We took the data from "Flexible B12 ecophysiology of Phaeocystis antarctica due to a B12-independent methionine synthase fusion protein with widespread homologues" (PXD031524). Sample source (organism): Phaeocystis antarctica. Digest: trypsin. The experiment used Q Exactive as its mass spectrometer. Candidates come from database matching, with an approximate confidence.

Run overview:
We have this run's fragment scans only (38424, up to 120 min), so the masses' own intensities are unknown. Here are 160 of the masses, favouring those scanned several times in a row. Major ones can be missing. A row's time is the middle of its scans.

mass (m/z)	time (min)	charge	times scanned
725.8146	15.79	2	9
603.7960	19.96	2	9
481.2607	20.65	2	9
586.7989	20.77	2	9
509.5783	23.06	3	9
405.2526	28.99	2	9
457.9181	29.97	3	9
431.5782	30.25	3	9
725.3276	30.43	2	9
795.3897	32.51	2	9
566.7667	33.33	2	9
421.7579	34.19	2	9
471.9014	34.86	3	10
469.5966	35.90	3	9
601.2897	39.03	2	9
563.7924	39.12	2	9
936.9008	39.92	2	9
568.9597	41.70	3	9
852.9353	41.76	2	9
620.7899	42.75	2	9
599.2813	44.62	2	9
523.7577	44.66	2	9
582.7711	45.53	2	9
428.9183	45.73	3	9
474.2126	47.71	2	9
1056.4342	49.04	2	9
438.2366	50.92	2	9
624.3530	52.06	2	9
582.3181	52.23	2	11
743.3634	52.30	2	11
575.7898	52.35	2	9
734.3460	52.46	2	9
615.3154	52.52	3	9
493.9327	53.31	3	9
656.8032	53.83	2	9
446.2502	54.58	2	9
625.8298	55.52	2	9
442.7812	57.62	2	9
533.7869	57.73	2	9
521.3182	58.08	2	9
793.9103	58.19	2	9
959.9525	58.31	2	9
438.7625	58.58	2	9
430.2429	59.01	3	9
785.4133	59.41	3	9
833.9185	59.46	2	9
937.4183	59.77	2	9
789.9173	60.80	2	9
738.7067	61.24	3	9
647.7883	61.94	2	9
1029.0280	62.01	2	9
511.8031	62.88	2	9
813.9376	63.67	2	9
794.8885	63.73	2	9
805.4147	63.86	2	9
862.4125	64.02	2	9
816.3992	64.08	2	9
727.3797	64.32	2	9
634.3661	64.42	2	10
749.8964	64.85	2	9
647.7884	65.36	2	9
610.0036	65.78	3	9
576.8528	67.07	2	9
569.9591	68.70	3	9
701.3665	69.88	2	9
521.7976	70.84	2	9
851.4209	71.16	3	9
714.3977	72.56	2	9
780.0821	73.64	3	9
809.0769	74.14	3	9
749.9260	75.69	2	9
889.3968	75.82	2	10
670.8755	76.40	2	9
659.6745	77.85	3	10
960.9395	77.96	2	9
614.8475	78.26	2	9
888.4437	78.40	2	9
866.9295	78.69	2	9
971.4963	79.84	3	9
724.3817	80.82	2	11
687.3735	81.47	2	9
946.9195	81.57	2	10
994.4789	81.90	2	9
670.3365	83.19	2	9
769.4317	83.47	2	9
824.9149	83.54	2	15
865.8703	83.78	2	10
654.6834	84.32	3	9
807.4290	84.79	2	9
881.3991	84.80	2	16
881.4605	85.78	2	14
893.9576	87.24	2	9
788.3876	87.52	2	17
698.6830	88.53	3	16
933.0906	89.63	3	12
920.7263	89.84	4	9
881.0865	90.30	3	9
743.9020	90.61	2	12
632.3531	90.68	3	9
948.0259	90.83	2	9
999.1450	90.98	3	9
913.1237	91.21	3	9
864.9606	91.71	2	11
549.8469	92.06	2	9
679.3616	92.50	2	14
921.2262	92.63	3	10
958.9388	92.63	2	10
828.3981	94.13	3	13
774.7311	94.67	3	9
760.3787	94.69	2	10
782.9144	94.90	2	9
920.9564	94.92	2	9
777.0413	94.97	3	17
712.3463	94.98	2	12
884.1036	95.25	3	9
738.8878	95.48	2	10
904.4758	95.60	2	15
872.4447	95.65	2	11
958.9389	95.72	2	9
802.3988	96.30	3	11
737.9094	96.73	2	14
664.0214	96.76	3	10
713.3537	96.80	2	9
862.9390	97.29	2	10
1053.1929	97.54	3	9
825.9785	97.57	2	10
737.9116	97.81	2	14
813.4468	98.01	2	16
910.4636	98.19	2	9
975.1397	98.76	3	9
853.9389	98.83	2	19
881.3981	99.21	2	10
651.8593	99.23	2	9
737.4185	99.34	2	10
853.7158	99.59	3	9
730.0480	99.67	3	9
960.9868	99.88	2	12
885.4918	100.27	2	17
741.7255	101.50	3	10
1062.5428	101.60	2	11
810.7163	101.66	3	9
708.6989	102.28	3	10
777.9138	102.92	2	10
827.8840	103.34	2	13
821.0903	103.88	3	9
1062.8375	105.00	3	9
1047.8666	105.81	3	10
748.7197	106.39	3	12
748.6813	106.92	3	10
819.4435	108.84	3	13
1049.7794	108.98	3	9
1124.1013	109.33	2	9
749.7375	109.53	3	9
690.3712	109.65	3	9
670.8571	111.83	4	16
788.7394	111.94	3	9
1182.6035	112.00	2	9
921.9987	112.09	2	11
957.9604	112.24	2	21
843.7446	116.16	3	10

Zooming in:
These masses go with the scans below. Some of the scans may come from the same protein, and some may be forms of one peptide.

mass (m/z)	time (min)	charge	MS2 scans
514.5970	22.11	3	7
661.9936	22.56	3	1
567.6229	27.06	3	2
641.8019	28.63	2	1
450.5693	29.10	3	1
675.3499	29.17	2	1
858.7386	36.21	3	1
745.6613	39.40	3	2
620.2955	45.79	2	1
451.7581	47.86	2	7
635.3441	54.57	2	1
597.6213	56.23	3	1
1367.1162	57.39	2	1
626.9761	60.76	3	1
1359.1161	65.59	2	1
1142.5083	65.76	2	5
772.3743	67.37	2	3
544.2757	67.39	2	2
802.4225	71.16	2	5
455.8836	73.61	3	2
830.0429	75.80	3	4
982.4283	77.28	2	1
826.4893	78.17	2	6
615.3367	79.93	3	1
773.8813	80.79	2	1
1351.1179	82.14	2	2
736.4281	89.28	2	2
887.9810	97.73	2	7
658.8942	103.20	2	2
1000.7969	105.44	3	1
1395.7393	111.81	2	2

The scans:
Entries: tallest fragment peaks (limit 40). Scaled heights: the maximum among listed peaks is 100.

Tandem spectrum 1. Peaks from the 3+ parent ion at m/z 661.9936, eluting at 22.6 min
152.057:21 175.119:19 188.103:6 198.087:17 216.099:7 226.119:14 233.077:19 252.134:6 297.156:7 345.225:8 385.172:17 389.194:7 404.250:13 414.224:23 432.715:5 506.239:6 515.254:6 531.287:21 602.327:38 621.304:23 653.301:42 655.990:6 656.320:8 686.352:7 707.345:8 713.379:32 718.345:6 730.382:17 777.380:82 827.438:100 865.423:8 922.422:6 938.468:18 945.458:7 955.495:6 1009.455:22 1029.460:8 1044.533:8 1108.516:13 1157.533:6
Identified fragments:
y1+ 175.119
y3+ 345.225
y5+ 531.287
y6+ 602.327
y7+ 730.382
y8+ 827.438
y8++ 414.224
y9+ 955.495
b10+ 1157.533
y9-NH3+ 938.468
b6-NH3+ 707.345
b8-NH3+ 865.423
b8-H2O++ 432.715
b9-H2O++ 506.239
b13-H2O++ 718.345
precursor-H2O+++ 655.990
precursor-NH3+++ 656.320
internal QP 226.119
internal PQA 297.156
Possible peptides:
1. QQDRPVASM(ox)QPQAGEAVR	0.90
From: WD repeat-containing protein 92 (PANT1444_LOCUS377, A0A7S0H8N8)

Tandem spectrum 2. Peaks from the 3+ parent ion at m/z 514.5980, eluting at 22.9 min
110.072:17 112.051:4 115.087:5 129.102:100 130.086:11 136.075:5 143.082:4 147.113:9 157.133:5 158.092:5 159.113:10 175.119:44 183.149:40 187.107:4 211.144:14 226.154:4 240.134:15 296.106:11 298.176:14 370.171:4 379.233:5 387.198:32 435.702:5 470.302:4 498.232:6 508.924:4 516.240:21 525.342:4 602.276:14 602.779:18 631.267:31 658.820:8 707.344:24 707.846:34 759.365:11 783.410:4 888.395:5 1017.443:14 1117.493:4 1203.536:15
Identified fragments:
y1+ 175.119
y3+ 387.198
y4+ 516.240
y5+ 631.267
y6+ 759.365
y7+ 888.395
y8+ 1017.443
y10+ 1203.536
y10++ 602.276
y11++ 658.820
y12++ 707.344
b2+ 226.154
b5+ 525.342
b7+ 783.410
y1-NH3+ 158.092
y3-NH3+ 370.171
y4-H2O+ 498.232
y7-H2O++ 435.702
precursor-NH3+++ 508.924
internal SV-CO 159.113
internal PL-CO 183.149
internal SV 187.107
internal PL 211.144
internal PLS 298.176
y10++ isotope 602.779
y12++ isotope 707.846
Possible peptides:
1. KPLSVEEKDEPDR	0.99
From: Histidinol-phosphatase (PANT1444_LOCUS5905, A0A7S0E9V4)

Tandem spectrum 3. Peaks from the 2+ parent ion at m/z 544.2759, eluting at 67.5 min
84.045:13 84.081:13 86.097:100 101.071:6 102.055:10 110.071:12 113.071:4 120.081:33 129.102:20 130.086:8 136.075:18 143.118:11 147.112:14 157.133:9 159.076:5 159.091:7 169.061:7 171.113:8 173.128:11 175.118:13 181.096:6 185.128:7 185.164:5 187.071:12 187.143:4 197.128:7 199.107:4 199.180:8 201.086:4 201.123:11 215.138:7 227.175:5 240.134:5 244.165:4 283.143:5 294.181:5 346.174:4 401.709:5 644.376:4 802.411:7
Identified fragments:
y1+ 147.112
y2+ 294.181
y6+ 802.411
y6++ 401.709
b2+ 187.071
y1-H2O+ 129.102
y1-NH3+ 130.086
b2-H2O+ 169.061
a1+ 102.055
a2+ 159.076
internal PTF 346.174
imm. E-H2O 84.045
imm. K-NH3 84.081
imm. F 120.081
imm. Y 136.075
Possible peptides:
1. EGVPTFYFK	0.99
From: Eukaryotic translation initiation factor 3 subunit C N-terminal domain-containing protein (PANT1444_LOCUS2131, A0A7S0HAK4)

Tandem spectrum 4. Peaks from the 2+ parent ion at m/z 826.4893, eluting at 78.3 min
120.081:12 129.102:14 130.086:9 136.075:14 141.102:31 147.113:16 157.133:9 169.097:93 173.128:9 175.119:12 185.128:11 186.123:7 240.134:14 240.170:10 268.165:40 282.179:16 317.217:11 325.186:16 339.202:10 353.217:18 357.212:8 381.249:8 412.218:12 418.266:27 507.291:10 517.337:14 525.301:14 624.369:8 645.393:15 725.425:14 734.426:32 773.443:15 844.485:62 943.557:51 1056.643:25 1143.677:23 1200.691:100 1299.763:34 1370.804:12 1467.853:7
Identified fragments:
y1+ 147.113
y3+ 317.217
y4+ 418.266
y5+ 517.337
y6+ 645.393
y7+ 773.443
y8+ 844.485
y9+ 943.557
y10+ 1056.643
y11+ 1143.677
y12+ 1200.691
y13+ 1299.763
y14+ 1370.804
y15+ 1467.853
y15++ 734.426
b2+ 185.128
b3+ 282.179
b4+ 353.217
y1-H2O+ 129.102
y1-NH3+ 130.086
y15-H2O++ 725.425
a2+ 157.133
internal AP-CO 141.102
internal AP 169.097
internal APA 240.134
internal PAV 268.165
internal PAVG 325.186
internal APAV 339.202
internal VGSL 357.212
internal PAVGS 412.218
internal PAVGSL 525.301
Possible peptides:
1. LAPAVGSLVAQQVTGLK	0.99
From: FAD-dependent oxidoreductase domain-containing protein 1 (PANT1444_LOCUS49, A0A7S0DV94)

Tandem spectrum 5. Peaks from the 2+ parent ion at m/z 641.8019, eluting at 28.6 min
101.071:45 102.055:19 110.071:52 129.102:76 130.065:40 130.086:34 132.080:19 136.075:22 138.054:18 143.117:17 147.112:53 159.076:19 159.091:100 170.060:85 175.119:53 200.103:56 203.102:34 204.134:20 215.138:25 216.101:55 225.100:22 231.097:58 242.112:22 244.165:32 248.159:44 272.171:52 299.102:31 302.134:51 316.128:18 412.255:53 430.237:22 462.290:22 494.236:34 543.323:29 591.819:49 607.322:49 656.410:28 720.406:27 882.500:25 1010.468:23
Identified fragments:
y1+ 147.112
y2+ 248.159
y4+ 462.290
b2+ 316.128
y1-H2O+ 129.102
y1-NH3+ 130.086
imm. Q 101.071
imm. E 102.055
imm. W 159.091
Possible peptides:
1. WEQM(ox)TETITK	0.90
From: Eukaryotic translation initiation factor 3 subunit C N-terminal domain-containing protein (PANT1444_LOCUS2131, A0A7S0HAK4)

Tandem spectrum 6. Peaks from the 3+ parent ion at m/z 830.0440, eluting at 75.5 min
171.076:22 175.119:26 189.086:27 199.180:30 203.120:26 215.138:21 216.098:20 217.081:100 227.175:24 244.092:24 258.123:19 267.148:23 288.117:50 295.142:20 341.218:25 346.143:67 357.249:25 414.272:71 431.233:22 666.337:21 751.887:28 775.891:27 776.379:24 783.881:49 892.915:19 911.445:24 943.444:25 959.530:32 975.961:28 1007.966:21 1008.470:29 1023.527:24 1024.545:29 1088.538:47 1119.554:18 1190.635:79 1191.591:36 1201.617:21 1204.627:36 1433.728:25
Identified fragments:
y3+ 357.249
y8+ 959.530
y13++ 783.881
y15++ 892.915
y16++ 943.444
y17++ 1007.966
b2+ 217.081
b3+ 288.117
y13-CH4SO++ 751.887
y16-CH4SO++ 911.445
y17-CH4SO++ 975.961
a2+ 189.086
y17++ isotope 1008.470
Possible peptides:
1. TDAWETSMPTDFM(ox)GPYREPLK	0.85
2. another sequence or form	0.15
From: FAD-dependent oxidoreductase domain-containing protein 1 (PANT1444_LOCUS49, A0A7S0DV94)

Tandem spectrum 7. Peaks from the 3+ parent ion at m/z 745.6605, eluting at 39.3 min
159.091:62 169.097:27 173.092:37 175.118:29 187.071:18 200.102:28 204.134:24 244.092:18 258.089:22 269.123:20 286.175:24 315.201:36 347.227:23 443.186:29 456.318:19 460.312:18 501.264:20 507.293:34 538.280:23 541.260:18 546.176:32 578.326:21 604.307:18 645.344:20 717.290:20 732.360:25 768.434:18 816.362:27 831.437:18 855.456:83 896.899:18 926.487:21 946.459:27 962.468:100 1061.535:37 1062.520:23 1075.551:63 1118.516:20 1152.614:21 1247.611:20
Identified fragments:
y10+ 962.468
y11+ 1061.535
y12+ 1247.611
y16++ 896.899
b3+ 200.102
b5+ 443.186
internal PC(cam)C(cam)Q 546.176
imm. W 159.091
Possible peptides:
1. AGANEPC(cam)C(cam)QWVGGTGSGHYVK	0.90
From: 6-phosphogluconate dehydrogenase, decarboxylating (PANT1444_LOCUS8760, A0A7S0EHA0)

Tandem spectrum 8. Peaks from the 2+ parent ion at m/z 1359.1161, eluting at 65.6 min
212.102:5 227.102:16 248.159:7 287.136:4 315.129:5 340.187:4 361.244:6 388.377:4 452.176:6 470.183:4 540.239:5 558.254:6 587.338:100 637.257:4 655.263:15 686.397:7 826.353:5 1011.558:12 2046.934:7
Identified fragments:
y2+ 248.159
y3+ 361.244
y5+ 587.338
y6+ 686.397
y9+ 1011.558
b3+ 287.136
b6+ 558.254
b5-NH3+ 470.183
b6-H2O+ 540.239
b7-NH3+ 655.263
internal NP 212.102
internal PE 227.102
internal NAE 315.129
internal PEI 340.187
Possible peptides:
1. TANAEANPNAM(ox)ETDEMPDLVPEITK	0.45
2. TANAEANPNAMETDEM(ox)PDLVPEITK	0.40
These differ only in where the modification sits.
From: Vesicle-fusing ATPase (PANT1444_LOCUS8170, A0A7S0HIX5)

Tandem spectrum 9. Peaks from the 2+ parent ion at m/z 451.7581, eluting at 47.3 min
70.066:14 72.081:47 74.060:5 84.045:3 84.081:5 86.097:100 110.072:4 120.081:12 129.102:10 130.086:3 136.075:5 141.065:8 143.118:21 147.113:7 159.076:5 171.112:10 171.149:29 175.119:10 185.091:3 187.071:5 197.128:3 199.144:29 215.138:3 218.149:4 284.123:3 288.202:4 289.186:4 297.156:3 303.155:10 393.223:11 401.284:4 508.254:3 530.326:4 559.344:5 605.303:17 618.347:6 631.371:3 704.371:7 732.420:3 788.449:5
Identified fragments:
y1+ 147.113
y5+ 559.344
b2+ 187.071
y1-H2O+ 129.102
y1-NH3+ 130.086
a2+ 159.076
imm. V 72.081
imm. E-H2O 84.045
imm. K-NH3 84.081
imm. L/I 86.097
Possible peptides:
1. ADGVEGLLK via the M+1 peak	0.35
2. another sequence or form	0.65
From: Histidinol dehydrogenase (PANT1444_LOCUS15203, A0A7S0F0K3), if the peptide is right

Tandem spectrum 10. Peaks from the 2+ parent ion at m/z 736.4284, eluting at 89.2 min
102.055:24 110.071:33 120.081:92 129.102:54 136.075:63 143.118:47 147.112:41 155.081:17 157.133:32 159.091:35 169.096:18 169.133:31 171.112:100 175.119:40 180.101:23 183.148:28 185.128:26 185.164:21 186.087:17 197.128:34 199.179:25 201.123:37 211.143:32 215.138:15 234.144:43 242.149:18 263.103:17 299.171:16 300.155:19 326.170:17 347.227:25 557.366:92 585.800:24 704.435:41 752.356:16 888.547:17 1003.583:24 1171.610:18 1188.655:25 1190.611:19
Identified fragments:
y1+ 147.112
y2+ 234.144
y3+ 347.227
y5+ 557.366
y6+ 704.435
y8+ 888.547
y9+ 1003.583
y11+ 1188.655
b2+ 171.112
y1-H2O+ 129.102
a2+ 143.118
internal AL-CO 157.133
internal PI-CO 183.148
internal AL 185.128
internal GQ 186.087
internal IS 201.123
internal PI 211.143
internal ALG 242.149
internal LGQ 299.171
internal DAL 300.155
imm. F 120.081
Possible peptides:
1. VALGQDALFPIISK	0.99
From: Uncharacterized protein (PANT1444_LOCUS8497, A0A7S0HFU8)

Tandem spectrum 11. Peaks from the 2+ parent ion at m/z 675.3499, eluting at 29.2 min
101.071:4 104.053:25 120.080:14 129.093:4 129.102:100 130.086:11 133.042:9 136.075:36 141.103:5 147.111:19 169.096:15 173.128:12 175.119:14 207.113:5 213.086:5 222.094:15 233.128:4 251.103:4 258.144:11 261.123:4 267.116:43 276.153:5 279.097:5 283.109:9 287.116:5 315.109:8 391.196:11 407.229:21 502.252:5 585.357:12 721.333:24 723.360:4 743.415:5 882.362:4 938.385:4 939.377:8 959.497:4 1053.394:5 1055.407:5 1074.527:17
Identified fragments:
y1+ 147.111
y2+ 276.153
y5+ 585.357
y7+ 743.415
y9+ 959.497
b3+ 391.196
b10+ 1074.527
y1-H2O+ 129.102
y1-NH3+ 130.086
y2-H2O+ 258.144
imm. F 120.080
Possible peptides:
1. FKDTDGTPLVEK	0.90
From: 6-phosphogluconate dehydrogenase, decarboxylating (PANT1444_LOCUS8760, A0A7S0EHA0)

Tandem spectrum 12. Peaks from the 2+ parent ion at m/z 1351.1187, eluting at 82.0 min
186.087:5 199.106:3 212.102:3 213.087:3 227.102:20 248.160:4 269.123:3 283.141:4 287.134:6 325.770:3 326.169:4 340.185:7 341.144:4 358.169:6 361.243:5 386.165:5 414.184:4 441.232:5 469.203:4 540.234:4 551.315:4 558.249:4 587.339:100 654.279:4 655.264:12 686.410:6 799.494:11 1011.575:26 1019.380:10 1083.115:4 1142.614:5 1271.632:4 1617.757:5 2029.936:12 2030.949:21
Identified fragments:
y2+ 248.160
y3+ 361.243
y5+ 587.339
y6+ 686.410
y7+ 799.494
y9+ 1011.575
y10+ 1142.614
y11+ 1271.632
y18+ 2029.936
b3+ 287.134
b4+ 358.169
b6+ 558.249
b3-H2O+ 269.123
b4-NH3+ 341.144
b5-H2O+ 469.203
b6-H2O+ 540.234
b7-H2O+ 654.279
b7-NH3+ 655.264
internal AN 186.087
internal PE-CO 199.106
internal NP 212.102
internal PD 213.087
internal PE 227.102
internal ANP 283.141
internal PDL 326.169
internal PEI 340.185
internal ANAE 386.165
internal PEIT 441.232
y18+ isotope 2030.949
Possible peptides:
1. TANAEANPNAMETDEMPDLVPEITK	0.99
From: Vesicle-fusing ATPase (PANT1444_LOCUS8170, A0A7S0HIX5)

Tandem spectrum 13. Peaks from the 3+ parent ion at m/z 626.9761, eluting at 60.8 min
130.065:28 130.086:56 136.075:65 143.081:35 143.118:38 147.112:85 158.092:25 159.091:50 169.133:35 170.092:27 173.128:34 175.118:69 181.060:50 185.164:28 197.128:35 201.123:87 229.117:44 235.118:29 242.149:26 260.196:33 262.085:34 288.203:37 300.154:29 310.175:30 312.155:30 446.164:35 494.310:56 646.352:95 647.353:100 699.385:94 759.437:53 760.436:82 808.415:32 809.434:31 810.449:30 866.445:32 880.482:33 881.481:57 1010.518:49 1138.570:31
Identified fragments:
y1+ 147.112
y2+ 260.196
y4+ 494.310
y7+ 866.445
y1-NH3+ 130.086
imm. W 159.091
Possible peptides:
1. NGPSIM(ox)PGGSVDAWPHIK	0.60
2. another sequence or form	0.40
From: 6-phosphogluconate dehydrogenase, decarboxylating (PANT1444_LOCUS8760, A0A7S0EHA0), if the peptide is right

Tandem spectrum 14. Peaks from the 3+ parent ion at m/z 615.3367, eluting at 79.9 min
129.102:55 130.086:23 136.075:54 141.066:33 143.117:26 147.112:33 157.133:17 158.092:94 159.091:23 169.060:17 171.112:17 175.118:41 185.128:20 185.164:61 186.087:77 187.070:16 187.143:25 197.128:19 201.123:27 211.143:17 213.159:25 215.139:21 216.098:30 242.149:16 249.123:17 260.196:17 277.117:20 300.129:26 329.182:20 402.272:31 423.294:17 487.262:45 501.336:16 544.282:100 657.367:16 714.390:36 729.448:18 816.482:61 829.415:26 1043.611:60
Identified fragments:
y1+ 175.118
y4+ 487.262
y5+ 544.282
y6+ 657.367
y7+ 714.390
y8+ 829.415
b2+ 213.159
y1-NH3+ 158.092
a2+ 185.164
internal SQL 329.182
Possible peptides:
1. IVSQLLTLM(ox)DGLGPQSR	0.90
From: Vesicle-fusing ATPase (PANT1444_LOCUS8170, A0A7S0HIX5)

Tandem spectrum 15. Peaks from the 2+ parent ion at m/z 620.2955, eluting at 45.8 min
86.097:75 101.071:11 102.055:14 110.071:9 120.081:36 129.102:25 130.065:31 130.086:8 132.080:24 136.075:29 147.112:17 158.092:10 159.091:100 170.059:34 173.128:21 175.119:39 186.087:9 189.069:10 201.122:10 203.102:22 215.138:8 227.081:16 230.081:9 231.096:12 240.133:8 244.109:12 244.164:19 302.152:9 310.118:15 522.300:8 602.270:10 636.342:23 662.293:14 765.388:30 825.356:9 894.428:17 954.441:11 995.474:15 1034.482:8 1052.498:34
Identified fragments:
y1+ 147.112
y7+ 662.293
y8+ 825.356
b2+ 189.069
b3+ 302.152
y1-H2O+ 129.102
y1-NH3+ 130.086
imm. L/I 86.097
imm. Y 136.075
Possible peptides:
1. GMLLYGPSGC(cam)GK	0.90
From: Vesicle-fusing ATPase (PANT1444_LOCUS8170, A0A7S0HIX5)

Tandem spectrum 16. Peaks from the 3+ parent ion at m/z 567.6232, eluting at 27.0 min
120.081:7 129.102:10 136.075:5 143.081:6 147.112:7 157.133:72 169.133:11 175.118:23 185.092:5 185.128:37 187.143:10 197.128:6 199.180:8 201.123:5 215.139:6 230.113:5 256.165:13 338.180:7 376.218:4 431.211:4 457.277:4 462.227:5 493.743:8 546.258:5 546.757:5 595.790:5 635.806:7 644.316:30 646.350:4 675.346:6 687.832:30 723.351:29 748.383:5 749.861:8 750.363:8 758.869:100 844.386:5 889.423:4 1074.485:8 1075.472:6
Identified fragments:
y1+ 175.118
y5+ 675.346
y5++ 338.180
y7++ 431.211
y9++ 546.258
y10++ 595.790
y11++ 644.316
y12++ 687.832
y13++ 723.351
y14++ 758.869
b2+ 185.128
b3+ 256.165
y7-NH3+ 844.386
y9-NH3+ 1074.485
y11-NH3++ 635.806
y14-H2O++ 749.861
y14-NH3++ 750.363
a2+ 157.133
internal AA 143.081
internal PV-CO 169.133
internal SP 185.092
internal PV 197.128
internal VT 201.123
internal AAS 230.113
y9++ isotope 546.757
Possible peptides:
1. AIAASPVTEADRNTER	0.99
From: Histidinol-phosphatase (PANT1444_LOCUS5905, A0A7S0E9V4)

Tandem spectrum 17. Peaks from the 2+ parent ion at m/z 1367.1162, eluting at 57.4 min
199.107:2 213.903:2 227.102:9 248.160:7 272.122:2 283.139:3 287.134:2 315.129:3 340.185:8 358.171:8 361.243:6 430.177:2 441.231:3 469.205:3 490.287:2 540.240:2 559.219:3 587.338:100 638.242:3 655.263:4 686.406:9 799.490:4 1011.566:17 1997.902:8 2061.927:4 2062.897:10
Relative to scan 12, the neutral mass is about 31.99 Da heavier. Recurring here: that scan's b3+, b4+, y2+, y3+, y5+, y6+, y7+ and y9+. Moved by the same mass: scan 12's y18+ to 2061.927.
Identified fragments:
y2+ 248.160
y3+ 361.243
y4+ 490.287
y5+ 587.338
y6+ 686.406
y7+ 799.490
y9+ 1011.566
y18+ 2061.927
b3+ 287.134
b4+ 358.171
b5-H2O+ 469.205
b6-H2O+ 540.240
b7-NH3+ 655.263
internal PE-CO 199.107
internal PE 227.102
internal AEA 272.122
internal ANP 283.139
internal NAE 315.129
internal PEI 340.185
internal PNAM(ox) 430.177
internal PEIT 441.231
internal PNAM(ox)E 559.219
Possible peptides:
1. TANAEANPNAM(ox)ETDEM(ox)PDLVPEITK	0.90
From: Vesicle-fusing ATPase (PANT1444_LOCUS8170, A0A7S0HIX5)

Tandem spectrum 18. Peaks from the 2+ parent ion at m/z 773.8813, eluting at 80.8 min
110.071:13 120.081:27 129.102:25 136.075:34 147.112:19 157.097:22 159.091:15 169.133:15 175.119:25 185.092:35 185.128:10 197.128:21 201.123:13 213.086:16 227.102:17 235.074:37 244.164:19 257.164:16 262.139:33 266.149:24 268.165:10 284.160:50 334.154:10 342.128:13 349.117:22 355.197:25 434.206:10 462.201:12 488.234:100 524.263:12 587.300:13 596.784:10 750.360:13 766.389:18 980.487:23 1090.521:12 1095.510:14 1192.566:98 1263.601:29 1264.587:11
Identified fragments:
y1+ 175.119
y4+ 524.263
y6+ 766.389
y8+ 980.487
y9+ 1095.510
y10+ 1192.566
y10++ 596.784
y11+ 1263.601
b2+ 185.092
b3+ 284.160
b4+ 355.197
b3-H2O+ 266.149
a2+ 157.097
internal PV-CO 169.133
internal PV 197.128
internal PD 213.086
internal PVA 268.165
imm. F 120.081
Possible peptides:
1. SPVAPDVDLEFMAR	0.99
From: Vesicle-fusing ATPase (PANT1444_LOCUS8170, A0A7S0HIX5)
Further peaks fit a co-eluting peptide: M(ox)SNIWFYVPEDK (2+, m/z 772.86): y1+ 147.112, b2+ 235.074, y2+ 262.139, b3+ 349.117, b4+ 462.201, y4+ 488.234, y5+ 587.300, y6+ 750.360

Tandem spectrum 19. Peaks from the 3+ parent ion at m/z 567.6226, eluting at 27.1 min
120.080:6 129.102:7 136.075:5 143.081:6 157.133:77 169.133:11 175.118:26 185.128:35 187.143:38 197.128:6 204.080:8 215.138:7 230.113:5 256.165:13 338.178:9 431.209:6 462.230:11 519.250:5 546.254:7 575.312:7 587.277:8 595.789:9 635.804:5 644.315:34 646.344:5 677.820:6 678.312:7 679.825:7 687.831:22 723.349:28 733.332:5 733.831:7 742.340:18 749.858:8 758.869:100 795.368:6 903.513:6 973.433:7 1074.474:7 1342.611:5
Same precursor as scan 16 and at about the same time. Shared peaks include scan 16's y5++, y7++, y9++, y10++, y11++, y12++, y13++ and y14++.
Identified fragments:
y1+ 175.118
y4+ 519.250
y5++ 338.178
y7++ 431.209
y9++ 546.254
y10++ 595.789
y11++ 644.315
y12++ 687.831
y13++ 723.349
y14++ 758.869
b2+ 185.128
b3+ 256.165
y8-NH3+ 973.433
y9-NH3+ 1074.474
y10-NH3++ 587.277
y11-NH3++ 635.804
y14-H2O++ 749.858
a2+ 157.133
internal AA 143.081
internal PV-CO 169.133
internal PV 197.128
internal AAS 230.113
Possible peptides:
1. AIAASPVTEADRNTER	0.99
From: Histidinol-phosphatase (PANT1444_LOCUS5905, A0A7S0E9V4)

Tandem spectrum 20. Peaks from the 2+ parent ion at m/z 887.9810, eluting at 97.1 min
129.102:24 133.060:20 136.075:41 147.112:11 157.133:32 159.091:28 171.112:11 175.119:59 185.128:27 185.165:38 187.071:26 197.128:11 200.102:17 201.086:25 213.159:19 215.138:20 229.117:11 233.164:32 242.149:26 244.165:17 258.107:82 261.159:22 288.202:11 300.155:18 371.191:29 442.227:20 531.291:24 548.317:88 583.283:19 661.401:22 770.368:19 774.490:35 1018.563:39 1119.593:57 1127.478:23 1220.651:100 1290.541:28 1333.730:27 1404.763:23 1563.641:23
Identified fragments:
y1+ 175.119
y4+ 548.317
y5+ 661.401
y6+ 774.490
y8+ 1018.563
y9+ 1119.593
y10+ 1220.651
y11+ 1333.730
y12+ 1404.763
b2+ 185.128
b3+ 242.149
b4+ 371.191
b5+ 442.227
y4-NH3+ 531.291
a2+ 157.133
internal LG 171.112
internal GE 187.071
internal LT-H2O 197.128
internal EA 201.086
internal LT 215.138
internal DL 229.117
internal GEA 258.107
internal LGE 300.155
imm. Y 136.075
Possible peptides:
1. ALGEALTTEDLLPLYR	0.98
From: Phosphatase PP2A regulatory subunit A/Splicing factor 3B subunit 1-like HEAT repeat domain-containing protein (PANT1444_LOCUS19572, A0A7S0I228)

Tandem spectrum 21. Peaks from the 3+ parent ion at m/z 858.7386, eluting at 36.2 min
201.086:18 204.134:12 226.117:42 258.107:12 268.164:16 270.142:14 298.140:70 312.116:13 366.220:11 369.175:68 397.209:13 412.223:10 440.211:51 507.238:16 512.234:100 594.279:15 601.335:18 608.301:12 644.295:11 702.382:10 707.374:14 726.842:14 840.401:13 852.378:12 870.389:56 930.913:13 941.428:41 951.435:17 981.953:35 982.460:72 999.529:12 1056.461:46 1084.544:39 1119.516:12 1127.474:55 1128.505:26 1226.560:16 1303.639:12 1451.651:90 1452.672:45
Identified fragments:
y2+ 204.134
y5+ 507.238
y6+ 644.295
y8+ 870.389
y9+ 941.428
y10+ 1056.461
y11+ 1127.474
y12+ 1226.560
y14+ 1451.651
y19++ 981.953
b3+ 270.142
b23++ 1128.505
y8-H2O+ 852.378
b7-H2O+ 594.279
b23-H2O++ 1119.516
internal ADA 258.107
internal PAV 268.164
internal PAE 298.140
internal PAEA 369.175
internal PAVE 397.209
internal DPQV 440.211
internal PAVED 512.234
y19++ isotope 982.460
Possible peptides:
1. ATPAEAAPAVEDPQVADAPEHTSDGK	0.90
From: Ribosomal RNA small subunit methyltransferase NEP1 (PANT1444_LOCUS10719, A0A7S0HQ06)

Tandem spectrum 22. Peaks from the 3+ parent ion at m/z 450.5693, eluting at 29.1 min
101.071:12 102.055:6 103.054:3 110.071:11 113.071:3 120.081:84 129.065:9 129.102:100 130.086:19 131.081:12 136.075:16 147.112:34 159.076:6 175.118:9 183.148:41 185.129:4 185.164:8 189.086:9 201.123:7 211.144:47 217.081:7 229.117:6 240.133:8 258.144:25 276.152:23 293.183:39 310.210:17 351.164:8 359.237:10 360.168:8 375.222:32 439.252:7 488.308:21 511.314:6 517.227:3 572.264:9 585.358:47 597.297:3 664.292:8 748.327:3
Same neutral mass as scan 11, at another charge and at about the same time. Recurring here: that scan's y1+, y2+ and y5+.
Identified fragments:
y1+ 147.112
y2+ 276.152
y3+ 375.222
y4+ 488.308
y5+ 585.358
y5++ 293.183
b6+ 664.292
y1-H2O+ 129.102
y1-NH3+ 130.086
y2-H2O+ 258.144
internal GT-CO 131.081
internal GT 159.076
internal PL-CO 183.148
internal DT-CO 189.086
internal VE-CO 201.123
internal PL 211.144
internal DT 217.081
internal VE 229.117
internal PLV 310.210
internal PLVE 439.252
imm. E 102.055
imm. F 120.081
Possible peptides:
1. FKDTDGTPLVEK	0.99
From: 6-phosphogluconate dehydrogenase, decarboxylating (PANT1444_LOCUS8760, A0A7S0EHA0)

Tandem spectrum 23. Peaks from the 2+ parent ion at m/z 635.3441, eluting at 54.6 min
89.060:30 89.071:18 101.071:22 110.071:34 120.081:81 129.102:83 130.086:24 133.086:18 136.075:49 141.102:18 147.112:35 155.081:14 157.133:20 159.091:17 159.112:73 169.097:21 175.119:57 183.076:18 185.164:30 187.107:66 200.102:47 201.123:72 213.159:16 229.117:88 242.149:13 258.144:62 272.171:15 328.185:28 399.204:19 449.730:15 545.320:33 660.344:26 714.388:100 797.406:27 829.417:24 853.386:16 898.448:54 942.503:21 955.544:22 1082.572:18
Identified fragments:
y1+ 175.119
y6+ 714.388
y7+ 829.417
y8+ 942.503
b2+ 229.117
b3+ 328.185
a2+ 201.123
imm. Q 101.071
Possible peptides:
1. DLVLDPNSIQR	0.99
From: Phosphatase PP2A regulatory subunit A/Splicing factor 3B subunit 1-like HEAT repeat domain-containing protein (PANT1444_LOCUS19572, A0A7S0I228)

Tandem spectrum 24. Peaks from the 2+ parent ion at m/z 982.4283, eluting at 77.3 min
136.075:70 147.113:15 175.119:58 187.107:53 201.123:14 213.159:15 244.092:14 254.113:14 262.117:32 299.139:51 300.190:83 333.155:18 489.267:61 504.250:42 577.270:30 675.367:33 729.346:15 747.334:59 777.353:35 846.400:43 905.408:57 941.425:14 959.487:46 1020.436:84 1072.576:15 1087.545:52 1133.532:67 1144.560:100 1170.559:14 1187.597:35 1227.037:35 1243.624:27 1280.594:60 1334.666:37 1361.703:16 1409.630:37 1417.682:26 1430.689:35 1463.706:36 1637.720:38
Identified fragments:
y1+ 175.119
y4+ 577.270
y6+ 777.353
y7+ 905.408
y8+ 1020.436
y9+ 1133.532
y10+ 1280.594
y11+ 1409.630
y14+ 1637.720
a2+ 299.139
imm. Y 136.075
Possible peptides:
1. YYGGNEFIDQAEELC(cam)R	0.99
From: Serine hydroxymethyltransferase (PANT1444_LOCUS937, A0A7S0H645)
Further peaks fit a co-eluting peptide: SVLVM(ox)SSVGPWESVGGDIK (2+, m/z 982.00): y1+ 147.113, b2+ 187.107, b3+ 300.190, y5+ 489.267, y7+ 675.367, y11+ 1144.560, y12+ 1243.624, y14+ 1417.682

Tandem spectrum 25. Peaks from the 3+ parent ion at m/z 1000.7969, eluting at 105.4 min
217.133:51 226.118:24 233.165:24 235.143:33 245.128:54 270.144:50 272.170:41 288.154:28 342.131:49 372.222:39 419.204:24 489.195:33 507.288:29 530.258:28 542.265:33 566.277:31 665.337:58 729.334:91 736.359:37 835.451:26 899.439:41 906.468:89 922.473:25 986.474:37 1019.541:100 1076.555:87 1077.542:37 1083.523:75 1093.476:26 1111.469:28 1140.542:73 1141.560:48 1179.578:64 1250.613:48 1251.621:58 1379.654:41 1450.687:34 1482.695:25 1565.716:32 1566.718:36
Identified fragments:
y2+ 272.170
y3+ 419.204
y4+ 566.277
y5+ 729.334
y7+ 899.439
y8+ 986.474
y9+ 1083.523
y9++ 542.265
y10+ 1140.542
b9+ 1111.469
y5-CH4SO+ 665.337
y8-CH4SO+ 922.473
y14-CH4SO+ 1482.695
b2-H2O+ 245.128
a2+ 235.143
internal PDEF 489.195
internal PFVAD 530.258
Possible peptides:
1. YVPDEFC(cam)SLPFVADGYGPSGIYFM(ox)PR	0.90
From: FAD-dependent oxidoreductase domain-containing protein 1 (PANT1444_LOCUS49, A0A7S0DV94)

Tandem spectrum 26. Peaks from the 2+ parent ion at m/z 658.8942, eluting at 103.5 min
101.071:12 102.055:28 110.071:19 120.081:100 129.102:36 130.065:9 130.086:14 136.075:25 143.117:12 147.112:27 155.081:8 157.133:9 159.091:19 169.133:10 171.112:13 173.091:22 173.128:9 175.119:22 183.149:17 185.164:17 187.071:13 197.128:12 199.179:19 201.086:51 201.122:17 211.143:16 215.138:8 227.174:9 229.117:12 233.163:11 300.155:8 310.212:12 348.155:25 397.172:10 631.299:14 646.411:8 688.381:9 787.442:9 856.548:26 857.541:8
Identified fragments:
y1+ 147.112
y6+ 646.411
y8+ 856.548
b2+ 201.086
b3+ 348.155
y1-H2O+ 129.102
y1-NH3+ 130.086
a2+ 173.091
internal PIV 310.212
imm. E 102.055
imm. F 120.081
Possible peptides:
1. AEFLPIVLSLSK	0.90
From: Phosphatase PP2A regulatory subunit A/Splicing factor 3B subunit 1-like HEAT repeat domain-containing protein (PANT1444_LOCUS19572, A0A7S0I228)

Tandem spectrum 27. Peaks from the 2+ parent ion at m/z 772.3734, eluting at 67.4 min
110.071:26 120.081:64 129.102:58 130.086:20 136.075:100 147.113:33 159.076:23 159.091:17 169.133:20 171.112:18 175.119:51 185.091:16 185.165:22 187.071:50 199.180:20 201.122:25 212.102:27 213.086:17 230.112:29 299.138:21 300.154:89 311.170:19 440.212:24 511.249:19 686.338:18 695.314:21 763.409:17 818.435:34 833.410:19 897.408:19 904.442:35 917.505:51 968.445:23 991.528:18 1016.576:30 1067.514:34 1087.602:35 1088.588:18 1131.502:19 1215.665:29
Identified fragments:
y1+ 175.119
y5+ 695.314
y7+ 897.408
y8+ 968.445
y9+ 1131.502
b2+ 187.071
b3+ 300.154
y7-CH4SO+ 833.410
y8-CH4SO+ 904.442
y9-CH4SO+ 1067.514
a2+ 159.076
imm. F 120.081
imm. Y 136.075
Possible peptides:
1. DALLYATTPEM(ox)FR	0.99
From: Histidinol-phosphatase (PANT1444_LOCUS5905, A0A7S0E9V4)

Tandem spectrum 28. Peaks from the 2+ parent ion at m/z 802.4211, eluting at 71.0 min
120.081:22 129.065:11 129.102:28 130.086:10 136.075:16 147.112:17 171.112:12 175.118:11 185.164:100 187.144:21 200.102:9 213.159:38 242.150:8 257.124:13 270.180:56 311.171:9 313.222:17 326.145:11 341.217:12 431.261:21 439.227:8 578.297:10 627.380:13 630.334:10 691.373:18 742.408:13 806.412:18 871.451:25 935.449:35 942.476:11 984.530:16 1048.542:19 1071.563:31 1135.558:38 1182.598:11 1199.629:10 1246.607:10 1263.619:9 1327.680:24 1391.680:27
Identified fragments:
y1+ 147.112
y4+ 431.261
y5+ 578.297
y6+ 691.373
y7+ 806.412
y8+ 935.449
y9+ 1048.542
y10+ 1135.558
y11+ 1263.619
y13+ 1391.680
b2+ 213.159
b3+ 270.180
b4+ 341.217
y1-H2O+ 129.102
y1-NH3+ 130.086
y6-CH4SO+ 627.380
y7-CH4SO+ 742.408
y8-CH4SO+ 871.451
y9-CH4SO+ 984.530
y10-CH4SO+ 1071.563
y11-CH4SO+ 1199.629
y11-NH3+ 1246.607
y13-CH4SO+ 1327.680
a2+ 185.164
a4+ 313.222
internal GA 129.065
internal IG 171.112
internal AQ 200.102
internal IGA 242.150
internal GAQ 257.124
Possible peptides:
1. VIGAQSIEDLM(ox)GNLK	0.99
From: 6-phosphogluconate dehydrogenase, decarboxylating (PANT1444_LOCUS8760, A0A7S0EHA0)

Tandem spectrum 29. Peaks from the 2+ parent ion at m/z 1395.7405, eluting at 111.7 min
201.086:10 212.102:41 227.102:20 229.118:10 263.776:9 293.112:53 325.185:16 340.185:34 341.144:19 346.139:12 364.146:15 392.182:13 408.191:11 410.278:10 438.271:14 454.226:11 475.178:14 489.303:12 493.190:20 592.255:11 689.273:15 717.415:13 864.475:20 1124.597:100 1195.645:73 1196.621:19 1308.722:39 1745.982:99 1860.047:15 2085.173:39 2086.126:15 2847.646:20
Identified fragments:
y4+ 489.303
y6+ 717.415
y7+ 864.475
y9+ 1124.597
y10+ 1195.645
y11+ 1308.722
y15+ 1745.982
y18+ 2085.173
b2+ 201.086
b3+ 364.146
b4+ 493.190
b5+ 592.255
b3-H2O+ 346.139
b4-H2O+ 475.178
b6-NH3+ 689.273
internal NP 212.102
internal PE 227.102
internal EV 229.118
internal YE 293.112
internal LPN 325.185
internal PEL 340.185
internal NPE 341.144
internal YEV 392.182
internal PYF 408.191
internal LPNL 438.271
internal NPEL 454.226
Possible peptides:
1. EAYEVNPELPNLLLAPYFVETIQK	0.90
From: 6-phosphogluconate dehydrogenase, decarboxylating (PANT1444_LOCUS8760, A0A7S0EHA0)

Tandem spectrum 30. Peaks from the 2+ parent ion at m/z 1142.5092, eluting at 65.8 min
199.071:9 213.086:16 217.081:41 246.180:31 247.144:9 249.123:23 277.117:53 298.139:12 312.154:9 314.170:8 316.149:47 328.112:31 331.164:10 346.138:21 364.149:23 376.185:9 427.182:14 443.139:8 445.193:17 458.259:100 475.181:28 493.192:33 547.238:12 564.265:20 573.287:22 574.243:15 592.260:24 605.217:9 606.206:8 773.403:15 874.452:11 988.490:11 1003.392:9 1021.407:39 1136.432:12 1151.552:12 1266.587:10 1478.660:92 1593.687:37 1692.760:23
Identified fragments:
y2+ 246.180
y4+ 458.259
y5+ 573.287
y7+ 773.403
y8+ 874.452
y9+ 988.490
y10+ 1151.552
y11+ 1266.587
y13+ 1478.660
y14+ 1593.687
y15+ 1692.760
b2+ 277.117
b3+ 364.149
b4+ 493.192
b5+ 592.260
b3-H2O+ 346.138
b4-H2O+ 475.181
b5-H2O+ 574.243
a2+ 249.123
a5+ 564.265
internal ES-H2O 199.071
internal DP 213.086
internal ES 217.081
internal SEV-H2O 298.139
internal VDP 312.154
internal VVD 314.170
internal SEV 316.149
internal DPD 328.112
internal VDPD 427.182
internal DPDD 443.139
internal ESEV 445.193
internal PDDYN 605.217
Possible peptides:
1. FESEVVDPDDYNTSLDPDVK	0.99
From: FAD-dependent oxidoreductase domain-containing protein 1 (PANT1444_LOCUS49, A0A7S0DV94)

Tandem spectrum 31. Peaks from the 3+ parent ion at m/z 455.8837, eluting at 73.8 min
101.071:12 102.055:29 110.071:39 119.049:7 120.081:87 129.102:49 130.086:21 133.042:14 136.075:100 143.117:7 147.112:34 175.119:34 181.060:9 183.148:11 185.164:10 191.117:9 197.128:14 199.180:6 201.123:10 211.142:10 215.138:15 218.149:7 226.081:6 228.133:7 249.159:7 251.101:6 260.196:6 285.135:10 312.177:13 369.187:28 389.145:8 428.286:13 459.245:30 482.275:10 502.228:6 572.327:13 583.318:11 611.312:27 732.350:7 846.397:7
Identified fragments:
y1+ 175.119
y2+ 312.177
y3+ 459.245
y4+ 572.327
y5+ 732.350
y6+ 846.397
b2-H2O+ 226.081
b3-H2O+ 389.145
b4-H2O+ 502.228
a1+ 101.071
internal LN 228.133
internal FH 285.135
imm. H 110.071
imm. F 120.081
imm. C(cam) 133.042
imm. Y 136.075
Possible peptides:
1. QDYLNC(cam)LFHR	0.99
From: FAD-dependent oxidoreductase domain-containing protein 1 (PANT1444_LOCUS49, A0A7S0DV94)

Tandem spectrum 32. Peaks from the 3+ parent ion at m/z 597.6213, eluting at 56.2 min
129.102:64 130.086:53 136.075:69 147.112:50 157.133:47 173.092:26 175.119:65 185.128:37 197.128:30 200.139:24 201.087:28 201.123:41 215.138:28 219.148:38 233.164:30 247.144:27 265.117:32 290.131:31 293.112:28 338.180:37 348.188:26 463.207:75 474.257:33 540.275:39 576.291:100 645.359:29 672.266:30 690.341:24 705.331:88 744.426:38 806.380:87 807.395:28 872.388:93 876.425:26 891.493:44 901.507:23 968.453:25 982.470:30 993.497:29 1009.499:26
Identified fragments:
y1+ 175.119
y3+ 463.207
y4+ 576.291
y5+ 705.331
y6+ 806.380
b2+ 201.123
b3+ 338.180
b9+ 872.388
Possible peptides:
1. TVHGFSGADLTEIC(cam)QR	0.99
From: Vesicle-fusing ATPase (PANT1444_LOCUS8170, A0A7S0HIX5)

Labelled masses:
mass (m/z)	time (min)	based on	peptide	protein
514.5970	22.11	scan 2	KPLSVEEKDEPDR	Histidinol-phosphatase (A0A7S0E9V4)
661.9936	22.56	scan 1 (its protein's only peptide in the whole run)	QQDRPVASM(ox)QPQAGEAVR	WD repeat-containing protein 92 (A0A7S0H8N8) (rests on one peptide)
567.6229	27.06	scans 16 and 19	AIAASPVTEADRNTER	Histidinol-phosphatase (A0A7S0E9V4)
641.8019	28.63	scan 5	WEQM(ox)TETITK	Eukaryotic translation initiation factor 3 subunit C N-terminal domain-containing protein (A0A7S0HAK4)
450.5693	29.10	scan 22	FKDTDGTPLVEK	6-phosphogluconate dehydrogenase, decarboxylating (A0A7S0EHA0)
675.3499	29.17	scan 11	FKDTDGTPLVEK	6-phosphogluconate dehydrogenase, decarboxylating (A0A7S0EHA0)
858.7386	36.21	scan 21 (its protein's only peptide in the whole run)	ATPAEAAPAVEDPQVADAPEHTSDGK	Ribosomal RNA small subunit methyltransferase NEP1 (A0A7S0HQ06) (rests on one peptide)
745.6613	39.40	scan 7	AGANEPC(cam)C(cam)QWVGGTGSGHYVK	6-phosphogluconate dehydrogenase, decarboxylating (A0A7S0EHA0)
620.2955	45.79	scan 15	GMLLYGPSGC(cam)GK	Vesicle-fusing ATPase (A0A7S0HIX5)
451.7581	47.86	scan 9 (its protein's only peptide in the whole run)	ADGVEGLLK via the M+1 peak (only a guess)	Histidinol dehydrogenase (A0A7S0F0K3), if the peptide is right (rests on one peptide)
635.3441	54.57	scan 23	DLVLDPNSIQR	Phosphatase PP2A regulatory subunit A/Splicing factor 3B subunit 1-like HEAT repeat domain-containing protein (A0A7S0I228)
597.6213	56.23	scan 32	TVHGFSGADLTEIC(cam)QR	Vesicle-fusing ATPase (A0A7S0HIX5)
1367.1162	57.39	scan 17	TANAEANPNAM(ox)ETDEM(ox)PDLVPEITK	Vesicle-fusing ATPase (A0A7S0HIX5)
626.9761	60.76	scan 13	NGPSIM(ox)PGGSVDAWPHIK (uncertain)	6-phosphogluconate dehydrogenase, decarboxylating (A0A7S0EHA0), if the peptide is right
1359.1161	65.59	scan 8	TANAEANPNAM(ox)ETDEMPDLVPEITK (site uncertain)	Vesicle-fusing ATPase (A0A7S0HIX5)
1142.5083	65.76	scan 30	FESEVVDPDDYNTSLDPDVK	FAD-dependent oxidoreductase domain-containing protein 1 (A0A7S0DV94)
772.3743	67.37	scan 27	DALLYATTPEM(ox)FR	Histidinol-phosphatase (A0A7S0E9V4)
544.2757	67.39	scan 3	EGVPTFYFK	Eukaryotic translation initiation factor 3 subunit C N-terminal domain-containing protein (A0A7S0HAK4)
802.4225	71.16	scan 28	VIGAQSIEDLM(ox)GNLK	6-phosphogluconate dehydrogenase, decarboxylating (A0A7S0EHA0)
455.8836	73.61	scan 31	QDYLNC(cam)LFHR	FAD-dependent oxidoreductase domain-containing protein 1 (A0A7S0DV94)
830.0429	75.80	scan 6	TDAWETSMPTDFM(ox)GPYREPLK	FAD-dependent oxidoreductase domain-containing protein 1 (A0A7S0DV94)
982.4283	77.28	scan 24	YYGGNEFIDQAEELC(cam)R	Serine hydroxymethyltransferase (A0A7S0H645)
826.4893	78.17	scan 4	LAPAVGSLVAQQVTGLK	FAD-dependent oxidoreductase domain-containing protein 1 (A0A7S0DV94)
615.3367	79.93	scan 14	IVSQLLTLM(ox)DGLGPQSR	Vesicle-fusing ATPase (A0A7S0HIX5)
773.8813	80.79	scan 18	SPVAPDVDLEFMAR	Vesicle-fusing ATPase (A0A7S0HIX5)
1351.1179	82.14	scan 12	TANAEANPNAMETDEMPDLVPEITK	Vesicle-fusing ATPase (A0A7S0HIX5)
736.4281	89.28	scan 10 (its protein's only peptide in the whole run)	VALGQDALFPIISK	Uncharacterized protein (A0A7S0HFU8) (rests on one peptide)
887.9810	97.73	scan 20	ALGEALTTEDLLPLYR	Phosphatase PP2A regulatory subunit A/Splicing factor 3B subunit 1-like HEAT repeat domain-containing protein (A0A7S0I228)
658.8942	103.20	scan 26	AEFLPIVLSLSK	Phosphatase PP2A regulatory subunit A/Splicing factor 3B subunit 1-like HEAT repeat domain-containing protein (A0A7S0I228)
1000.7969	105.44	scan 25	YVPDEFC(cam)SLPFVADGYGPSGIYFM(ox)PR	FAD-dependent oxidoreductase domain-containing protein 1 (A0A7S0DV94)
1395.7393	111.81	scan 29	EAYEVNPELPNLLLAPYFVETIQK	6-phosphogluconate dehydrogenase, decarboxylating (A0A7S0EHA0)

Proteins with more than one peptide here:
- Scans 2, 16, 19 and 27: 3 peptides of Histidinol-phosphatase (PANT1444_LOCUS5905, A0A7S0E9V4). These scans cover residues 7-35 and 136-148 of its 296 residues.
- Scans 3 and 5: 2 peptides of Eukaryotic translation initiation factor 3 subunit C N-terminal domain-containing protein (PANT1444_LOCUS2131, A0A7S0HAK4). These scans cover residues 96-105 and 139-147 of its 217 residues.
- Scans 4, 6, 25, 30 and 31: 5 peptides of FAD-dependent oxidoreductase domain-containing protein 1 (PANT1444_LOCUS49, A0A7S0DV94). These scans cover residues 284-309, 324-353 and 402-439 of its 447 residues.
- Scans 7, 11, 22, 28 and 29: 4 peptides of 6-phosphogluconate dehydrogenase, decarboxylating (PANT1444_LOCUS8760, A0A7S0EHA0). These scans cover residues 72-86, 184-204, 262-273 and 401-424 of its 506 residues. Scan 13 may belong here too.
- Scans 8, 12, 14, 15, 17, 18 and 32: 5 peptides of Vesicle-fusing ATPase (PANT1444_LOCUS8170, A0A7S0HIX5). These scans cover residues 317-333, 506-517, 656-685 and 706-730 of its 808 residues.
- Scans 20, 23 and 26: 3 peptides of Phosphatase PP2A regulatory subunit A/Splicing factor 3B subunit 1-like HEAT repeat domain-containing protein (PANT1444_LOCUS19572, A0A7S0I228). These scans cover residues 145-156, 217-232 and 350-360 of its 613 residues.